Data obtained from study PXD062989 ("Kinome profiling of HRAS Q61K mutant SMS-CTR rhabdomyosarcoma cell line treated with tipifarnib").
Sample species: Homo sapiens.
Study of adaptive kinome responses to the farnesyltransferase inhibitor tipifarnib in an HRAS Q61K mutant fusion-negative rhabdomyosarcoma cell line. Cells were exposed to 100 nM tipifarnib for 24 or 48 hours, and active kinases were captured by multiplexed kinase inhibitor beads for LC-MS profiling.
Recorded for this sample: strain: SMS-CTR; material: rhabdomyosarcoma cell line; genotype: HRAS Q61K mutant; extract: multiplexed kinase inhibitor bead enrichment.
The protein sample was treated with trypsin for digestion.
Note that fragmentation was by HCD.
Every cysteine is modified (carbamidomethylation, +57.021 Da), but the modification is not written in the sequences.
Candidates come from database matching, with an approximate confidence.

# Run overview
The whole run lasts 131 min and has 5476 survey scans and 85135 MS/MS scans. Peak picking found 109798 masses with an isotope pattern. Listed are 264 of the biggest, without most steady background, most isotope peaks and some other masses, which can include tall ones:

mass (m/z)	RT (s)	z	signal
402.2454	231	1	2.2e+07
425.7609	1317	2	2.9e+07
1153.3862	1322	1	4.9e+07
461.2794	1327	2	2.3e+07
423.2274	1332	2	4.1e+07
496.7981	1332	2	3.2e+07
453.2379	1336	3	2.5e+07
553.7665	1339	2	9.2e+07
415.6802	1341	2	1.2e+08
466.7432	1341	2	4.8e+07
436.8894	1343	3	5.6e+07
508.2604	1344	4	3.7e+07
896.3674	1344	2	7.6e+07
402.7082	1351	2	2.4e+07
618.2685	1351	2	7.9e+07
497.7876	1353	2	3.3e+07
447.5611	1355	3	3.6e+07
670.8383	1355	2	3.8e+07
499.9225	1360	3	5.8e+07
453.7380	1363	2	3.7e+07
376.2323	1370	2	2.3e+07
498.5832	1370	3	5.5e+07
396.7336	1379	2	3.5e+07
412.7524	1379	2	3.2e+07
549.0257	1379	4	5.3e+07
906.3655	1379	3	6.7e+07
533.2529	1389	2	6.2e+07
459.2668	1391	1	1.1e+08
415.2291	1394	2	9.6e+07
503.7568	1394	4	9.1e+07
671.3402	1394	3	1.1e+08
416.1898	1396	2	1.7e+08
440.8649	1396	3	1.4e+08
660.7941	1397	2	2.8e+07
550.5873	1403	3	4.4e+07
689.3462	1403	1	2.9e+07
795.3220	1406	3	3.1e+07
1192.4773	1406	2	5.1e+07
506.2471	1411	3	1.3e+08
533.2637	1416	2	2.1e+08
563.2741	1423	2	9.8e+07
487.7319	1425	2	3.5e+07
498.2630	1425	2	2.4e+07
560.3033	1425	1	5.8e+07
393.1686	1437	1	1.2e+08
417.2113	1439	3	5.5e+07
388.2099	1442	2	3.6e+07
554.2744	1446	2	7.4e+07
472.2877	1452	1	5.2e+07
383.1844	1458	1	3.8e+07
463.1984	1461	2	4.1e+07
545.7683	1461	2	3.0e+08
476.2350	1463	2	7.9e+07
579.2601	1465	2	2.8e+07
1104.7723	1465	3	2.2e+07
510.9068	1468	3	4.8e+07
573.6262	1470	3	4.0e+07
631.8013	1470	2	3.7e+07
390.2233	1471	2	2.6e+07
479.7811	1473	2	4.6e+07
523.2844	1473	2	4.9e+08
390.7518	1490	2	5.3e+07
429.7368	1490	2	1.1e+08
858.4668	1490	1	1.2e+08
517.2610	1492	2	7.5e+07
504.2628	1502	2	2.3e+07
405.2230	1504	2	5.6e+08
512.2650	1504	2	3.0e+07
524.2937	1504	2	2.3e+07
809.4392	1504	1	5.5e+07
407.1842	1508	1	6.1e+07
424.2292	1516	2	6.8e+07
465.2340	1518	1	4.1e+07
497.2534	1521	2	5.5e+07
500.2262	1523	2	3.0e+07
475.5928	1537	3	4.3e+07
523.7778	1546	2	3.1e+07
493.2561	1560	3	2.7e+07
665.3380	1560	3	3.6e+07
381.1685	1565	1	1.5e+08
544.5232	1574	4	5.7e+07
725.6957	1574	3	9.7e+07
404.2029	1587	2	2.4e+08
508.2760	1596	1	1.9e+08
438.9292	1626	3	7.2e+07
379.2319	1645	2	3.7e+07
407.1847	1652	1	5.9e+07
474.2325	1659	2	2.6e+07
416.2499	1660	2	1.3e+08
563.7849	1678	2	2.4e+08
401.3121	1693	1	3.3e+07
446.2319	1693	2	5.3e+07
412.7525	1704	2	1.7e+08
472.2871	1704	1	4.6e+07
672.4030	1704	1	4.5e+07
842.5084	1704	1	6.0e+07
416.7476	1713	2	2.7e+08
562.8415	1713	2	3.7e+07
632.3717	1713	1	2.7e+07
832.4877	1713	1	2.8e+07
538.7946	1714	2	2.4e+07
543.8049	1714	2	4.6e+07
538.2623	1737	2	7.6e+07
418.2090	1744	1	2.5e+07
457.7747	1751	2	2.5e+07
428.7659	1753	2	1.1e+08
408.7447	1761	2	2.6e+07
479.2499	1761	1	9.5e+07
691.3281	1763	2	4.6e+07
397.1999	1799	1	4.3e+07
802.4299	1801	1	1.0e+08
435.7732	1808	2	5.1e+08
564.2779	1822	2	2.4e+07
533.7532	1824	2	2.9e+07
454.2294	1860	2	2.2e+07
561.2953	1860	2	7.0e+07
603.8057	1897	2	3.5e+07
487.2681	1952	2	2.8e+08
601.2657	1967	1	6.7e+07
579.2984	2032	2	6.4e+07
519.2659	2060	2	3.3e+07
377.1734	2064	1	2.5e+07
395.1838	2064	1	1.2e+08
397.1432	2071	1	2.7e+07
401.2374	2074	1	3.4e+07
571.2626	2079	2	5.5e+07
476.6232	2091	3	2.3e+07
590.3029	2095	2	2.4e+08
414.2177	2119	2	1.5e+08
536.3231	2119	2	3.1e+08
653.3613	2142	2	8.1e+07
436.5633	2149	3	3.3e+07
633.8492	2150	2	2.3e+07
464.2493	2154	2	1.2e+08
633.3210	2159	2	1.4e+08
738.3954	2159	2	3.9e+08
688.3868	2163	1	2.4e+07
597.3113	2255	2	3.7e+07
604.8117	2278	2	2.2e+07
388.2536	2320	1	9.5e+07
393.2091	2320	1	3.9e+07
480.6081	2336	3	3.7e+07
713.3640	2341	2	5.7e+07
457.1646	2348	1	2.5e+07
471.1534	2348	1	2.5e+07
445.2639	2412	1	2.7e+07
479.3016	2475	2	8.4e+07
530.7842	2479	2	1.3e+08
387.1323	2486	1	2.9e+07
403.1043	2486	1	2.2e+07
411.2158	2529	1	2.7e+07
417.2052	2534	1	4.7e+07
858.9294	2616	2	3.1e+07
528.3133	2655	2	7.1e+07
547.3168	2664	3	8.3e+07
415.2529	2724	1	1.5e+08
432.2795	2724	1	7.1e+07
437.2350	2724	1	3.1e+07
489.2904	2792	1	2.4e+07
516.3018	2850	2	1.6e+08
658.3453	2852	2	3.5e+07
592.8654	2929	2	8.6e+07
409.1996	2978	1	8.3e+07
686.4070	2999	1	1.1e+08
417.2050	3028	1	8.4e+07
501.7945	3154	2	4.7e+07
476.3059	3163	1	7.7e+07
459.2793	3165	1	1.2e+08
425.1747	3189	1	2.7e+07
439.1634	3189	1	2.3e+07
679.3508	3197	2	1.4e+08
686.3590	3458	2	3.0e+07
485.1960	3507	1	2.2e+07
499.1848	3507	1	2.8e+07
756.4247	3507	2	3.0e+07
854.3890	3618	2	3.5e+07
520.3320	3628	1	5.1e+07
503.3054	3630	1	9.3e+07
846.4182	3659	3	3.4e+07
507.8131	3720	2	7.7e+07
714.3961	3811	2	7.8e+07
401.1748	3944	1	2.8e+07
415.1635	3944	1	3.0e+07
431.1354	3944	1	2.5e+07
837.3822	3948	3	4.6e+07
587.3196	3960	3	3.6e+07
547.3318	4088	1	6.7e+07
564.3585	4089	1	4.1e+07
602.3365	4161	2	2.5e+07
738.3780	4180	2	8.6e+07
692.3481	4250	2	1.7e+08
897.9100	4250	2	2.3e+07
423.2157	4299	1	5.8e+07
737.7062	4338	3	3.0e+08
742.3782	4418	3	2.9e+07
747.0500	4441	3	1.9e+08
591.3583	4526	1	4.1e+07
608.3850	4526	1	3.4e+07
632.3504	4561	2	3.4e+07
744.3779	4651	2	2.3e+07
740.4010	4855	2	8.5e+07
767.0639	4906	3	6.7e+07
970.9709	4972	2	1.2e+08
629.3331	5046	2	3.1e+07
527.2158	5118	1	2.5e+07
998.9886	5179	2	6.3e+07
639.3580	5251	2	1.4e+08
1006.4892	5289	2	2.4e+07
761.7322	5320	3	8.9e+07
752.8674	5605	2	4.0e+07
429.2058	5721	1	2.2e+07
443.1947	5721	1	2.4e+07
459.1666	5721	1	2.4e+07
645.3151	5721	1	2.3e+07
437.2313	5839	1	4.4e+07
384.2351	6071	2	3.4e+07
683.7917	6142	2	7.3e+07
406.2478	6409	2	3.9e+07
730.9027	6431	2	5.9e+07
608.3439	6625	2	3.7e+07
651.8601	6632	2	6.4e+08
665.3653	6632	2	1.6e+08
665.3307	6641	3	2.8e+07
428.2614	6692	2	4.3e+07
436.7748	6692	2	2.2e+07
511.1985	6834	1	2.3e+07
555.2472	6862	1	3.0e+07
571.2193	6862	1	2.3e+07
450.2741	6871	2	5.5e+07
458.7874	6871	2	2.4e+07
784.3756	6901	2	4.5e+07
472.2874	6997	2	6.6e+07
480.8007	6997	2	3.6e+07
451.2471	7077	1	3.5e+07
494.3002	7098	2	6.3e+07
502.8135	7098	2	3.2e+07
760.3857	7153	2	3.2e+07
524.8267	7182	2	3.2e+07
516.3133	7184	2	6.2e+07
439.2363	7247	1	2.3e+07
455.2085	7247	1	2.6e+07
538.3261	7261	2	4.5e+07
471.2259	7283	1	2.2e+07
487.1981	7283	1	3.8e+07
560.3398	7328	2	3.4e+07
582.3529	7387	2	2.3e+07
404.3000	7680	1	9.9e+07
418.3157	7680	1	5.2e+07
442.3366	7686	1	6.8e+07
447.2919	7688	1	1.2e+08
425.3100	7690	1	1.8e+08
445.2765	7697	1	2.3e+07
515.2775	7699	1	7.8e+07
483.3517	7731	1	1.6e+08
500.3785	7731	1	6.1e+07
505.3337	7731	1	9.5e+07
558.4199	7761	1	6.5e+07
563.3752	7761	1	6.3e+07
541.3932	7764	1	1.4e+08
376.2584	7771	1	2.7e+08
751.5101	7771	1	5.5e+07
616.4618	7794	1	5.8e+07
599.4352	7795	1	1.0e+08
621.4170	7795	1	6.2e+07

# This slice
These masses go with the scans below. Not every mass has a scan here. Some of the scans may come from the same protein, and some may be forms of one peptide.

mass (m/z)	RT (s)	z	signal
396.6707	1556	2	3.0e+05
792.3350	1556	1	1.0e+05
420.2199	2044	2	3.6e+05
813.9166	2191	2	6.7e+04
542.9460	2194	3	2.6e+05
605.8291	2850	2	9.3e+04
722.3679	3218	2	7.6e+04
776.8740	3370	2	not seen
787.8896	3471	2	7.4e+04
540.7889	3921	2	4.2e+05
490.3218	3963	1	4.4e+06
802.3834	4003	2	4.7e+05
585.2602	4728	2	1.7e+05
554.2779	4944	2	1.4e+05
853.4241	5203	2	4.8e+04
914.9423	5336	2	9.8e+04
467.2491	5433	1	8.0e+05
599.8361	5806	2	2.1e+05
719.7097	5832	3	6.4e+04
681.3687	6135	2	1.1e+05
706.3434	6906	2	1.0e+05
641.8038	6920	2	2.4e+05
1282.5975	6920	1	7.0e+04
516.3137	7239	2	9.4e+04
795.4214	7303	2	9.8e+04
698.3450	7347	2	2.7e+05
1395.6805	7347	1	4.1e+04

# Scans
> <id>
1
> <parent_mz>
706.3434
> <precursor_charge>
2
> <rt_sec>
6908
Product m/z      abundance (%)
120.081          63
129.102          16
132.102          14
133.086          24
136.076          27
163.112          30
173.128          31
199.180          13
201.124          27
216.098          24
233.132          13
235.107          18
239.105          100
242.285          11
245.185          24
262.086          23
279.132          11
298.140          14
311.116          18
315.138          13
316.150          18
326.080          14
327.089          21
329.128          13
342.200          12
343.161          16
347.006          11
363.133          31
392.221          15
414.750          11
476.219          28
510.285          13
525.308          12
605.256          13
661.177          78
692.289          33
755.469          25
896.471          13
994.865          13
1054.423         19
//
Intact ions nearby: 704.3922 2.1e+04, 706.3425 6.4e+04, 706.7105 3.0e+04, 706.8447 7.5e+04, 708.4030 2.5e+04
Assignments:
132.10  y1 +L
245.19  y2 +L
392.22  y3 +M[Oxidation]
201.12  b2 +LS
316.15  b3 +D
692.29  b6 +FND
298.14  b3-18
173.13  a2
343.16  internal NDI
363.13  internal TNM[Oxidation]
476.22  internal ITNM[Oxidation]
120.08  F immonium
Leading candidate: LSDFNDITNM[Oxidation]LL [99%]
Source protein: DNA-dependent protein kinase catalytic subunit (PRKDC, P78527)

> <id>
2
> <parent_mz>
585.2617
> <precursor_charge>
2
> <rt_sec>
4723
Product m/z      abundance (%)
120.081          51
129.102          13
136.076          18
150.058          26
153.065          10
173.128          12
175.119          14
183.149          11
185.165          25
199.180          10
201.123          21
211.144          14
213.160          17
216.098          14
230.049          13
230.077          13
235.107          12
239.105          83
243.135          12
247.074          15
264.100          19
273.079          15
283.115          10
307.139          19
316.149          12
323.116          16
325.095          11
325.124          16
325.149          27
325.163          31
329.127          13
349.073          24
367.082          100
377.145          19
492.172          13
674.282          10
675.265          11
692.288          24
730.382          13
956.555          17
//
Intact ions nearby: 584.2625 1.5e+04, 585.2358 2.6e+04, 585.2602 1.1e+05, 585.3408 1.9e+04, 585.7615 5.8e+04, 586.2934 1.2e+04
Compared with scan 1, this peptide measures about 242.16 Da lighter. Shared peaks include scan 1's b2, b3 and b6. Moved by the same mass: scan 1's y3 to 150.06 (y1 here).
Assignments:
150.06  y1 +M
264.10  y2 +N
201.12  b2 +LS
316.15  b3 +D
692.29  b6 +FND
247.07  y2-17
674.28  b6-18
675.27  b6-17
173.13  a2
377.15  internal DFN
492.17  internal DFND
120.08  F immonium
Leading candidate: LSDFNDITNM [99%]
Source protein: DNA-dependent protein kinase catalytic subunit (PRKDC, P78527)

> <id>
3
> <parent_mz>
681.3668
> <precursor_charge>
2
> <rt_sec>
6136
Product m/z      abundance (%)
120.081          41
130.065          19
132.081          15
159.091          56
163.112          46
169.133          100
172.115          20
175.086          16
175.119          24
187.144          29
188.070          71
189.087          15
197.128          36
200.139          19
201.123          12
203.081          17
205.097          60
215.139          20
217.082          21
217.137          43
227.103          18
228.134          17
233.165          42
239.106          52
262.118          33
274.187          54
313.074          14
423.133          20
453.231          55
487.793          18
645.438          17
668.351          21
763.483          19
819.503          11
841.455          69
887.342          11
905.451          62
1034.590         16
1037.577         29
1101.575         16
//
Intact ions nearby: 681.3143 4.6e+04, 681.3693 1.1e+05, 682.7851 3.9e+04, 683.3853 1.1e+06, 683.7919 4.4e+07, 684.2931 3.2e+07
Assignments:
175.12  y1 +R
905.45  y7
453.23  y7(2+)
1101.58  y9 +PV
841.46  y7-64
1037.58  y9-64
233.17  a2
120.08  F immonium
Leading candidate: FLPVPELM[Oxidation]PFR [45%]
Source protein: DNA-dependent protein kinase catalytic subunit (PRKDC, P78527), if the peptide is right

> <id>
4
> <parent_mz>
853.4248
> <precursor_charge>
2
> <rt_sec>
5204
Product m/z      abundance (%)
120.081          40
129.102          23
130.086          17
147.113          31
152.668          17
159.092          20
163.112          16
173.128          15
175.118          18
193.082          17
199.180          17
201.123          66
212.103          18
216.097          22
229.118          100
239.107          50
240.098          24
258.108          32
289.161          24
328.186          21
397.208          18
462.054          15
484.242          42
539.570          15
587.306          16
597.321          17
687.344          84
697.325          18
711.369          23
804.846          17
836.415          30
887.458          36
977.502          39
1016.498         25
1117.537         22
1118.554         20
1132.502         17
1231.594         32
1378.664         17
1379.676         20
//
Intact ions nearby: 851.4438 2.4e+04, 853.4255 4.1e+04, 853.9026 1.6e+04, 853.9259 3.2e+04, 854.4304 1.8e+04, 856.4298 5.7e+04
Assignments:
175.12  y1 +R
289.16  y2 +N
687.34  y6
887.46  y8 +SL
1016.50  y9 +E
1117.54  y10 +T
1231.59  y11 +N
1378.66  y12 +F
229.12  b2 +DL
328.19  b3 +V
201.12  a2
216.10  internal NT
120.08  F immonium
1379.68  y12 13C
Leading candidate: DLVFNTESLPSVDNR [99%]
Source protein: Ubiquitin carboxyl-terminal hydrolase 34 (USP34, Q70CQ2)

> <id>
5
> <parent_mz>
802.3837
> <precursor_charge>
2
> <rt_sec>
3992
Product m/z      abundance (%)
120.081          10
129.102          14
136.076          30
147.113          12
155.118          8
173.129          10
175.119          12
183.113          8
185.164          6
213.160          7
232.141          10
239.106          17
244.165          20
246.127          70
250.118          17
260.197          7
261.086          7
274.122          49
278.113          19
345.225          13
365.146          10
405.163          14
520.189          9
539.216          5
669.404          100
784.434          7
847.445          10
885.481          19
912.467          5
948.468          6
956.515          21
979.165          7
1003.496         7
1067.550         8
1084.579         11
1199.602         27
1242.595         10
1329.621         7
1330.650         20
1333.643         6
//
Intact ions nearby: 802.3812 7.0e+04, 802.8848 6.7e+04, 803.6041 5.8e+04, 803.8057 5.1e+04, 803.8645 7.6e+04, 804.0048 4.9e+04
Assignments:
175.12  y1 +R
232.14  y2 +G
345.23  y3 +L
669.40  y6 +PNI
784.43  y7 +D
885.48  y8 +T
956.52  y9 +A
1084.58  y10 +Q
1199.60  y11 +D
1330.65  y12 +M
274.12  b2 +CL
405.16  b3 +M
520.19  b4 +D
1067.55  y10-17
246.13  a2
Leading candidate: CLMDQATDPNILGR [99%]
Source protein: DNA-dependent protein kinase catalytic subunit (PRKDC, P78527)

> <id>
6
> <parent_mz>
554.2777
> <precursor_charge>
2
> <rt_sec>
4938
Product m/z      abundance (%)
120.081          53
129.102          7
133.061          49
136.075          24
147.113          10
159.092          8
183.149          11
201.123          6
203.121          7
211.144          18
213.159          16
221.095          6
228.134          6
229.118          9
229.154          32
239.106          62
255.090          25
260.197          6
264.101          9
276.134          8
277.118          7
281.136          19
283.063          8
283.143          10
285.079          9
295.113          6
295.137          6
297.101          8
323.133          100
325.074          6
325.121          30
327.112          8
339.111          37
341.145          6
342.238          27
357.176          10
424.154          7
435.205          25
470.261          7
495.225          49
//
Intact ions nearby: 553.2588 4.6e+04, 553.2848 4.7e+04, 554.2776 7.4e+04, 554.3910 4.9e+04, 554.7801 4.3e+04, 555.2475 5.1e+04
Assignments:
133.06  y1 +N
264.10  y2 +M
229.12  b2 +VE
357.18  b3 +Q
470.26  b4 +L
201.12  a2
120.08  F immonium
Leading candidate: VEQLFQVMN [75%]
Source protein: DNA-dependent protein kinase catalytic subunit (PRKDC, P78527), if the peptide is right

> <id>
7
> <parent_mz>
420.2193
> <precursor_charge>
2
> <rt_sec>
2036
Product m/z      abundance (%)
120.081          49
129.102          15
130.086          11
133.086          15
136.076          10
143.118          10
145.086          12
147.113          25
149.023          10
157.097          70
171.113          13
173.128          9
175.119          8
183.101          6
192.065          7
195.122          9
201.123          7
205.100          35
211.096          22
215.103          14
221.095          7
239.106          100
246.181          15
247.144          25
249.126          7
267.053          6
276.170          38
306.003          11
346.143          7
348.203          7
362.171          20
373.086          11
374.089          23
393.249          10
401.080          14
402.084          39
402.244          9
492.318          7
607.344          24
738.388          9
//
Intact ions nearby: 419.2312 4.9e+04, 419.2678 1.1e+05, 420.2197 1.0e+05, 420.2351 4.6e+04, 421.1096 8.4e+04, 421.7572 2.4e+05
Assignments:
147.11  y1 +K
246.18  y2 +V
393.25  y3 +F
492.32  y4 +V
607.34  y5 +D
738.39  y6 +M
129.10  y1-18
130.09  y1-17
205.10  a2
346.14  internal MDV
362.17  internal DVF
120.08  F immonium
Leading candidate: TMDVFVK [99%]
Source protein: DNA-dependent protein kinase catalytic subunit (PRKDC, P78527)

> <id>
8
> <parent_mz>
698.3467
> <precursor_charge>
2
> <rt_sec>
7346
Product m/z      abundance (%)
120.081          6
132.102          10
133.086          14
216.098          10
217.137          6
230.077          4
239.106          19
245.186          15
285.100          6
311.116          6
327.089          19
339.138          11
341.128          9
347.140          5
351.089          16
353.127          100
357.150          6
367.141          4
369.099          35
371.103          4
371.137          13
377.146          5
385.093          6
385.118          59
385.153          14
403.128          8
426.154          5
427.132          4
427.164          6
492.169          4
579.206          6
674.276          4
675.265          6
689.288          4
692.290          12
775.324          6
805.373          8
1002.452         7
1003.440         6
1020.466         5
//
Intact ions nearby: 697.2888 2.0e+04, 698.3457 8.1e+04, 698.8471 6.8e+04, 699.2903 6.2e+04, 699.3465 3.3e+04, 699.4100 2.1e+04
Relative to scan 1, this peptide measures about 15.99 Da lighter. Recurring here: that scan's b6, y1 and y2.
Assignments:
132.10  y1 +L
245.19  y2 +L
692.29  b6
805.37  b7 +I
1020.47  b9 +TN
674.28  b6-18
675.27  b6-17
1002.45  b9-18
1003.44  b9-17
120.08  F immonium
Leading candidate: LSDFNDITNMLL [90%]
Source protein: DNA-dependent protein kinase catalytic subunit (PRKDC, P78527)

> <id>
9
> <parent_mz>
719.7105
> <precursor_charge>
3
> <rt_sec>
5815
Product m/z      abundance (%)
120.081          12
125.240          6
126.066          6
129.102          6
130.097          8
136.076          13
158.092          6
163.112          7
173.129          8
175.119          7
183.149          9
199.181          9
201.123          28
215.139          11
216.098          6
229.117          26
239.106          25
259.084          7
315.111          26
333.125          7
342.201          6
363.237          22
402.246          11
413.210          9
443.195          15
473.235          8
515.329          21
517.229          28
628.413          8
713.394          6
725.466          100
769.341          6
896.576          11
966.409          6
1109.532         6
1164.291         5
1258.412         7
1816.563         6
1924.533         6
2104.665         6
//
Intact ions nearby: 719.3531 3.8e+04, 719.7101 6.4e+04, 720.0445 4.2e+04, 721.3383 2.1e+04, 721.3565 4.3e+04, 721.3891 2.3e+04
Assignments:
175.12  y1 +R
402.25  y3 +VQ
515.33  y4 +L
628.41  y5 +L
725.47  y6 +P
363.24  y6(2+)
229.12  b2 +DL
342.20  b3 +I
158.09  y1-17
201.12  a2
216.10  internal QS
Leading candidate: DLIDQSQSSGSGSGLPLLVQR [90%]
Source protein: Bone morphogenetic protein receptor type-1A (BMPR1A, P36894)

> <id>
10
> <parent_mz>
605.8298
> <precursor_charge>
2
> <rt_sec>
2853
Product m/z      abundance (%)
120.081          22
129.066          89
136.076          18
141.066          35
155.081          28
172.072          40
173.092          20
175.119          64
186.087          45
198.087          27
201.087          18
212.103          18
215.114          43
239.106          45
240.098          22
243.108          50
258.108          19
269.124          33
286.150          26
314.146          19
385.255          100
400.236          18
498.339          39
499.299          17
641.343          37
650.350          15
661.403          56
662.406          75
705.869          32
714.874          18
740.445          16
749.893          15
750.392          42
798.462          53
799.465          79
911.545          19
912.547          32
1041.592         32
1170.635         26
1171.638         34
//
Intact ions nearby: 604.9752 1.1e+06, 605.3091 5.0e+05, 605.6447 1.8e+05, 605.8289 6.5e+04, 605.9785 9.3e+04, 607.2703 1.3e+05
Assignments:
175.12  y1 +R
499.30  y5
740.45  y7 +QL
215.11  y2-17
Leading candidate: NENLQLGPLGR [50%]
Source protein: Cyclin-dependent kinase 18 (CDK18, Q07002), if the peptide is right

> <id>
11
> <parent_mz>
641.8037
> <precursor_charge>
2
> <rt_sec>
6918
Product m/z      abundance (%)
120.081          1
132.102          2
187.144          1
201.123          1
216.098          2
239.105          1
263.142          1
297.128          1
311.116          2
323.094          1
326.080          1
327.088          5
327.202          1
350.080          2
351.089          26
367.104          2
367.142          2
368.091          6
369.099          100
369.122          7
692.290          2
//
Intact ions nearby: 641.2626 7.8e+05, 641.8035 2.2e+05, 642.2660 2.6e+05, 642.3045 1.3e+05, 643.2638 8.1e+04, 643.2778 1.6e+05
Against scan 2, the neutral mass is about 113.08 Da heavier. Recurring here: that scan's b2 and b6. Moved by the same mass: scan 2's y1 to 263.14 (y2 here).
Assignments:
132.10  y1 +L
263.14  y2 +M
201.12  b2 +LS
692.29  b6
120.08  F immonium
Leading candidate: LSDFNDITNML [90%]
Source protein: DNA-dependent protein kinase catalytic subunit (PRKDC, P78527)

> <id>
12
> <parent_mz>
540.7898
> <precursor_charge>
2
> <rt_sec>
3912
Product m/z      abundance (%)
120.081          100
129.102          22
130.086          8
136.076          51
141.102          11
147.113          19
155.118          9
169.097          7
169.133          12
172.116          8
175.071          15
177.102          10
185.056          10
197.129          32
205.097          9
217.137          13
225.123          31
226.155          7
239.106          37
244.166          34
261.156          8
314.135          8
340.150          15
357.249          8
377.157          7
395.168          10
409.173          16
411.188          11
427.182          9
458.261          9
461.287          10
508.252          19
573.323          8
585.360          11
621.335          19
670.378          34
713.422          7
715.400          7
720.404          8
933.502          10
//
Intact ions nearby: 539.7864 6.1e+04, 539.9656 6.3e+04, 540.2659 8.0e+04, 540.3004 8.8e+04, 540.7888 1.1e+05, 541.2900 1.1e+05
Assignments:
147.11  y1 +K
244.17  y2 +P
357.25  y3 +L
585.36  y5 +LD
713.42  y6 +Q
933.50  y8 +GY
205.10  b2 +FG
129.10  y1-18
130.09  y1-17
226.16  y2-18
177.10  a2
120.08  F immonium
136.08  Y immonium
Leading candidate: FGYQLDLPK [99%]
Source protein: Mitochondrial import receptor subunit TOM40 homolog (TOMM40, O96008)

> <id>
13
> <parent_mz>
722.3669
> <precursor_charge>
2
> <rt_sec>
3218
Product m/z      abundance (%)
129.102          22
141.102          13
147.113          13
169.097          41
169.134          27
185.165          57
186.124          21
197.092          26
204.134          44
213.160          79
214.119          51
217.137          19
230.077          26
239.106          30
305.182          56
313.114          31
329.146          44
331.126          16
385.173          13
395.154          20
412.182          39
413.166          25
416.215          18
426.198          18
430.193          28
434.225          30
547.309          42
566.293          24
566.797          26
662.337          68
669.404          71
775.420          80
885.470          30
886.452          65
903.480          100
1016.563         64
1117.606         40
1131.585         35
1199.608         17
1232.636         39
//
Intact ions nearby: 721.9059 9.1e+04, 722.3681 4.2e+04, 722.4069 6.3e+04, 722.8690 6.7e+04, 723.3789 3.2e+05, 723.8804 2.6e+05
Compared with scan 5, the neutral mass is about 160.03 Da lighter. Shared peaks include scan 5's y6, y8 and y11.
Assignments:
669.40  y6
885.47  y8 +TD
1199.61  y11 +DQA
217.14  a2
Leading candidate: LMDQATDPNILGR [70%]
Source protein: DNA-dependent protein kinase catalytic subunit (PRKDC, P78527), if the peptide is right

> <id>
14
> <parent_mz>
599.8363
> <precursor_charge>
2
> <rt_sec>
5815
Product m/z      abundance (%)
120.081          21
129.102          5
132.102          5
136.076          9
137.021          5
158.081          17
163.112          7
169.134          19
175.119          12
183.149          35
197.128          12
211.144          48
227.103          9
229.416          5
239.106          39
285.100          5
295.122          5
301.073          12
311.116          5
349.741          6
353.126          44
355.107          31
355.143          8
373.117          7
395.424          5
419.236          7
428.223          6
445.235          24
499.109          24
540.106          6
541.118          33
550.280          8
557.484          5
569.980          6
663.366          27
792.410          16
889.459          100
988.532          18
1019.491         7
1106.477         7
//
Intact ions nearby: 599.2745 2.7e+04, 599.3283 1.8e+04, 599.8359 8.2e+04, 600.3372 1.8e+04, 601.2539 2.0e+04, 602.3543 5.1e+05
Assignments:
175.12  y1 +R
419.24  y3 +PF
550.28  y4 +M
663.37  y5 +L
792.41  y6 +E
889.46  y7 +P
445.24  y7(2+)
988.53  y8 +V
211.14  b2 +LP
183.15  a2
169.13  internal PV-28
197.13  internal PV
227.10  internal PE
120.08  F immonium
Leading candidate: LPVPELMPFR [99%]
Source protein: DNA-dependent protein kinase catalytic subunit (PRKDC, P78527)

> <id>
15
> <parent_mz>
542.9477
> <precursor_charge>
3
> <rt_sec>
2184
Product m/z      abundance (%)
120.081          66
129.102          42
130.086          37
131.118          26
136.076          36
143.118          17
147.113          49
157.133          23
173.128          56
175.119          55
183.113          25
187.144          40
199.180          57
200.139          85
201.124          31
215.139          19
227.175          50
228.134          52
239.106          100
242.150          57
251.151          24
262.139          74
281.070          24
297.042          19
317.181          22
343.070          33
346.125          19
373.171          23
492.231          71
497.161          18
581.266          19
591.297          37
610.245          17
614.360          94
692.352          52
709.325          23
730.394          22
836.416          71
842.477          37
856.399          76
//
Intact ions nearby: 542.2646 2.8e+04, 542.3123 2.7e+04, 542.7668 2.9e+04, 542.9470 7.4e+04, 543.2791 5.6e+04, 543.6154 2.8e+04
Assignments:
147.11  y1 +K
262.14  y2 +D
492.23  y4 +TE
591.30  y5 +V
692.35  y6 +T
227.18  b2 +LI
836.42  b7
129.10  y1-18
130.09  y1-17
373.17  y3-18
199.18  a2
346.13  internal TED
497.16  internal HDDE
Leading candidate: LILHDDEVTVTEDK [99%]
Source protein: Large ribosomal subunit protein P1 (RPLP1, P05386)

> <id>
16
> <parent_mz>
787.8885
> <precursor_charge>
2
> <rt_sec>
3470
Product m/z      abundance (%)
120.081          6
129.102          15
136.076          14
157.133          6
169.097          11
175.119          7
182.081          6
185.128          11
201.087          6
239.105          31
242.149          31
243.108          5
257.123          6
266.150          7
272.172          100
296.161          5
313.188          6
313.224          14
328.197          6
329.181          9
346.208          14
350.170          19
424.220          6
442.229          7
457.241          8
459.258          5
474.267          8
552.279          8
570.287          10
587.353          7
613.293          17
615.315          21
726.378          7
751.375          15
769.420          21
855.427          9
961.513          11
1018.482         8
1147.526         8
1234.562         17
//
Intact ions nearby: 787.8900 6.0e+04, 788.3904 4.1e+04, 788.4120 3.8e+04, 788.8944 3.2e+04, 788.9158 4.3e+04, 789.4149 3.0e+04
Assignments:
175.12  y1 +R
272.17  y2 +P
613.29  y5 +PED
726.38  y6 +L
855.43  y7 +E
1018.48  y8 +Y
1147.53  y9 +E
1234.56  y10 +S
185.13  b2 +LA
242.15  b3 +G
157.13  a2
136.08  Y immonium
Leading candidate: LAGVSEYELPEDPR [99%]
Source protein: Fibroblast growth factor receptor 1 (FGFR1, P11362)

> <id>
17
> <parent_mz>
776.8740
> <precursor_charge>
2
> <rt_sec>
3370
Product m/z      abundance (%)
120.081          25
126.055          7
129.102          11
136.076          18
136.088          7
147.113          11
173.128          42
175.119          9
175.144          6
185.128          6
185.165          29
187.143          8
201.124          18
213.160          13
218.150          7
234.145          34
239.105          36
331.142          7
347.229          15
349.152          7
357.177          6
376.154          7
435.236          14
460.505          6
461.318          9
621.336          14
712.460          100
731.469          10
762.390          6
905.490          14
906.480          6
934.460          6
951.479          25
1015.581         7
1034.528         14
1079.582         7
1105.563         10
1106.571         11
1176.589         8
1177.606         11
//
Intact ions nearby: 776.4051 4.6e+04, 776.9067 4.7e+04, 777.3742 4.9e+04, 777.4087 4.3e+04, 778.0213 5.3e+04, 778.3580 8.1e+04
Assignments:
175.12  y1 +R
435.24  y3 +PY
621.34  y5 +SV
905.49  y8 +QGV
1034.53  y9 +E
1105.56  y10 +A
1176.59  y11 +A
120.08  F immonium
136.08  Y immonium
1106.57  y10 13C
Leading candidate: DGGFAAEQGVSVPYR [99%]
Source protein: Receptor tyrosine-protein kinase erbB-4 (ERBB4, Q15303)

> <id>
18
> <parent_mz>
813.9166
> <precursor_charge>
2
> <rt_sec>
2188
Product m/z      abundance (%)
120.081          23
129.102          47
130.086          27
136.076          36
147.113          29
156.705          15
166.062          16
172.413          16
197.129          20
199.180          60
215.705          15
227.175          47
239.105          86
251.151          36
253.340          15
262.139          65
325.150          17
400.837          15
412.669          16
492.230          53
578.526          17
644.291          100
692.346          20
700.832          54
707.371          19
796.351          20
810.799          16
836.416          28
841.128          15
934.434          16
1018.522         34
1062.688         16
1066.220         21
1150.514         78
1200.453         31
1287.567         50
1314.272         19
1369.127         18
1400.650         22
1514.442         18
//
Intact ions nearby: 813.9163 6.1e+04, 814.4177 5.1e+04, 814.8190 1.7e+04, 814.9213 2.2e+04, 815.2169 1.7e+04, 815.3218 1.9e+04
The same neutral mass as scan 15, at another charge and at about the same time. Recurring here: that scan's b2, b7, y1, y2, y4 and y6.
Assignments:
147.11  y1 +K
262.14  y2 +D
492.23  y4 +TE
692.35  y6 +TV
1150.51  y10
1287.57  y11 +H
644.29  y11(2+)
1400.65  y12 +L
700.83  y12(2+)
227.18  b2 +LI
707.37  b6
836.42  b7 +E
129.10  y1-18
130.09  y1-17
1018.52  b9-18
199.18  a2
251.15  internal LH
Leading candidate: LILHDDEVTVTEDK [99%]
Source protein: Large ribosomal subunit protein P1 (RPLP1, P05386)

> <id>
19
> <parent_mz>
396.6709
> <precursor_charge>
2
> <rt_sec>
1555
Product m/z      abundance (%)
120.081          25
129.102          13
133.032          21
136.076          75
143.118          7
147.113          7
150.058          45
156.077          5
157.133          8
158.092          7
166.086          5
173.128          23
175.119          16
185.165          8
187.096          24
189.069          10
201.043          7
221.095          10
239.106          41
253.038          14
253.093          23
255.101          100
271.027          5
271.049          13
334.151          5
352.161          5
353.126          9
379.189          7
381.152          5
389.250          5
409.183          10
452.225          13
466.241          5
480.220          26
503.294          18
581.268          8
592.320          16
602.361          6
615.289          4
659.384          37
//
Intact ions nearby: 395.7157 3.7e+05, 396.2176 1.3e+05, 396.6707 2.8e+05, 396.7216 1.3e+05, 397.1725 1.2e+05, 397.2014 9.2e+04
Assignments:
150.06  y1 +M
253.09  b2 +HD
352.16  b3 +V
409.18  b4 +G
480.22  b5 +A
334.15  b3-18
452.23  a5
136.08  Y immonium
Leading candidate: HDVGAYM [95%]
Source protein: DNA-dependent protein kinase catalytic subunit (PRKDC, P78527)

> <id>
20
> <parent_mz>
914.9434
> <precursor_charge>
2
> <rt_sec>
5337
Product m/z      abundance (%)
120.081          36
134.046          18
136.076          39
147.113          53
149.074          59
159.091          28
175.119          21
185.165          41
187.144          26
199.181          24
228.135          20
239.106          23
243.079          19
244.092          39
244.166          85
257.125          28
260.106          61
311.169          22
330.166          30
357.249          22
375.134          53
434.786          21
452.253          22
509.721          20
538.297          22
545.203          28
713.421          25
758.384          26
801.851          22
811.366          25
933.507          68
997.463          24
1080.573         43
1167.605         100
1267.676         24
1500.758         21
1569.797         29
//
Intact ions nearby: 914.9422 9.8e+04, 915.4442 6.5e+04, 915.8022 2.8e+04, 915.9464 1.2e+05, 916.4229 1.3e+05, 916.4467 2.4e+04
Compared with scan 12, the neutral mass is about 748.31 Da heavier. Recurring here: scan 12's y1, y2, y3, y6 and y8.
Assignments:
147.11  y1 +K
244.17  y2 +P
357.25  y3 +L
713.42  y6 +QLD
933.51  y8 +GY
1080.57  y9 +F
1167.61  y10 +S
260.11  b2 +MQ
375.13  b3 +D
243.08  b2-17
545.20  b5-18
244.09  internal QD
120.08  F immonium
136.08  Y immonium
Leading candidate: MQDTSVSFGYQLDLPK [99%]
Source protein: Mitochondrial import receptor subunit TOM40 homolog (TOMM40, O96008)

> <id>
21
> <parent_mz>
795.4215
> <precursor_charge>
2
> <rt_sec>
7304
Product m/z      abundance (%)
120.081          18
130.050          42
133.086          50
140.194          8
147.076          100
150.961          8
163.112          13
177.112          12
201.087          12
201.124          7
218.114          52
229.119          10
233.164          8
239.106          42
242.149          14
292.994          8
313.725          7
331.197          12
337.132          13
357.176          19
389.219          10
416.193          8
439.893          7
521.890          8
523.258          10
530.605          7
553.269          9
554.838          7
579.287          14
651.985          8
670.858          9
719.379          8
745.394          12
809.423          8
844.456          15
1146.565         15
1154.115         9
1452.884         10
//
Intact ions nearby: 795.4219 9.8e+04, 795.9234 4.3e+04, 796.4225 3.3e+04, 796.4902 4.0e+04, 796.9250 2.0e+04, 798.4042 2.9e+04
Assignments:
147.08  y1 +Q
218.11  y2 +A
331.20  y3 +L
229.12  b2 +VE
357.18  b3 +Q
745.39  b6 +LFQ
844.46  b7 +V
1146.57  b10 +MNG
130.05  y1-17
201.09  y2-17
201.12  a2
242.15  internal QL
389.22  internal QLF
416.19  internal MNGI
120.08  F immonium
Leading candidate: VEQLFQVMNGILAQ [99%]
Source protein: DNA-dependent protein kinase catalytic subunit (PRKDC, P78527)

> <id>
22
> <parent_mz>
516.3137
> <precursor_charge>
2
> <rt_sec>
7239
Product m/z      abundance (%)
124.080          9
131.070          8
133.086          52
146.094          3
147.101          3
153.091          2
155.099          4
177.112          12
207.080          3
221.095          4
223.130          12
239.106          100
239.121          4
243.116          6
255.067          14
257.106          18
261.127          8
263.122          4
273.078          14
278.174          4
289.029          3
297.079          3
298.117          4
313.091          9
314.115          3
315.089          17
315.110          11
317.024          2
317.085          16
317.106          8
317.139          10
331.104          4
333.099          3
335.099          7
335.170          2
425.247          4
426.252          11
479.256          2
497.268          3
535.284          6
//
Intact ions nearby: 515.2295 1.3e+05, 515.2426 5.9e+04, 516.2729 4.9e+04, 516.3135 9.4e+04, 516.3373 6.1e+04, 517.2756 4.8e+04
Assignments: -
Leading candidate: not identified

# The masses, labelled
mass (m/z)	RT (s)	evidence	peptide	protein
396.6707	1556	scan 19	HDVGAYM	PRKDC
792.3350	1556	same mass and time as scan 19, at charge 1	HDVGAYM	PRKDC
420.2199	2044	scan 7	TMDVFVK	PRKDC
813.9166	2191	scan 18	LILHDDEVTVTEDK	RPLP1
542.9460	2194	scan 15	LILHDDEVTVTEDK	RPLP1
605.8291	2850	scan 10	NENLQLGPLGR (uncertain)	CDK18, if the peptide is right
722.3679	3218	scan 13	LMDQATDPNILGR (uncertain)	PRKDC, if the peptide is right
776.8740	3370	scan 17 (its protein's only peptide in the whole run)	DGGFAAEQGVSVPYR	ERBB4 (rests on one peptide)
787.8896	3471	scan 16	LAGVSEYELPEDPR	FGFR1
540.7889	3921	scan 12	FGYQLDLPK	TOMM40
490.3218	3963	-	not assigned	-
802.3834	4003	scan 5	CLMDQATDPNILGR	PRKDC
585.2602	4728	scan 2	LSDFNDITNM	PRKDC
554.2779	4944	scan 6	VEQLFQVMN (uncertain)	PRKDC, if the peptide is right
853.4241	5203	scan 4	DLVFNTESLPSVDNR	USP34
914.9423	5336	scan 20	MQDTSVSFGYQLDLPK	TOMM40
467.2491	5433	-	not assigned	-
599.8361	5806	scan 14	LPVPELMPFR	PRKDC
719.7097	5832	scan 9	DLIDQSQSSGSGSGLPLLVQR	BMPR1A
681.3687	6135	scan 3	FLPVPELM[Oxidation]PFR (only a guess)	PRKDC, if the peptide is right
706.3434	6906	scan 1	LSDFNDITNM[Oxidation]LL	PRKDC
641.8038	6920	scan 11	LSDFNDITNML	PRKDC
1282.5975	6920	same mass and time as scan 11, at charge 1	LSDFNDITNML	PRKDC
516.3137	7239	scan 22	not assigned	-
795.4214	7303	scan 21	VEQLFQVMNGILAQ	PRKDC
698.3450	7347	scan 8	LSDFNDITNMLL	PRKDC
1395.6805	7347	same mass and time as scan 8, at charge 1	LSDFNDITNMLL	PRKDC

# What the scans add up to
- Scans 1, 2, 5, 7, 8, 11, 14, 19 and 21: 8 peptides of DNA-dependent protein kinase catalytic subunit (PRKDC, P78527). These scans cover residues 3656-3667, 3764-3777, 3850-3856, 3953-3962, 4001-4007 and 4106-4119 of its 4128 residues. Scans 3, 6 and 13 may belong here too.
- Scans 12 and 20: 2 peptides of Mitochondrial import receptor subunit TOM40 homolog (TOMM40, O96008). These scans cover residues 294-309 of its 361 residues.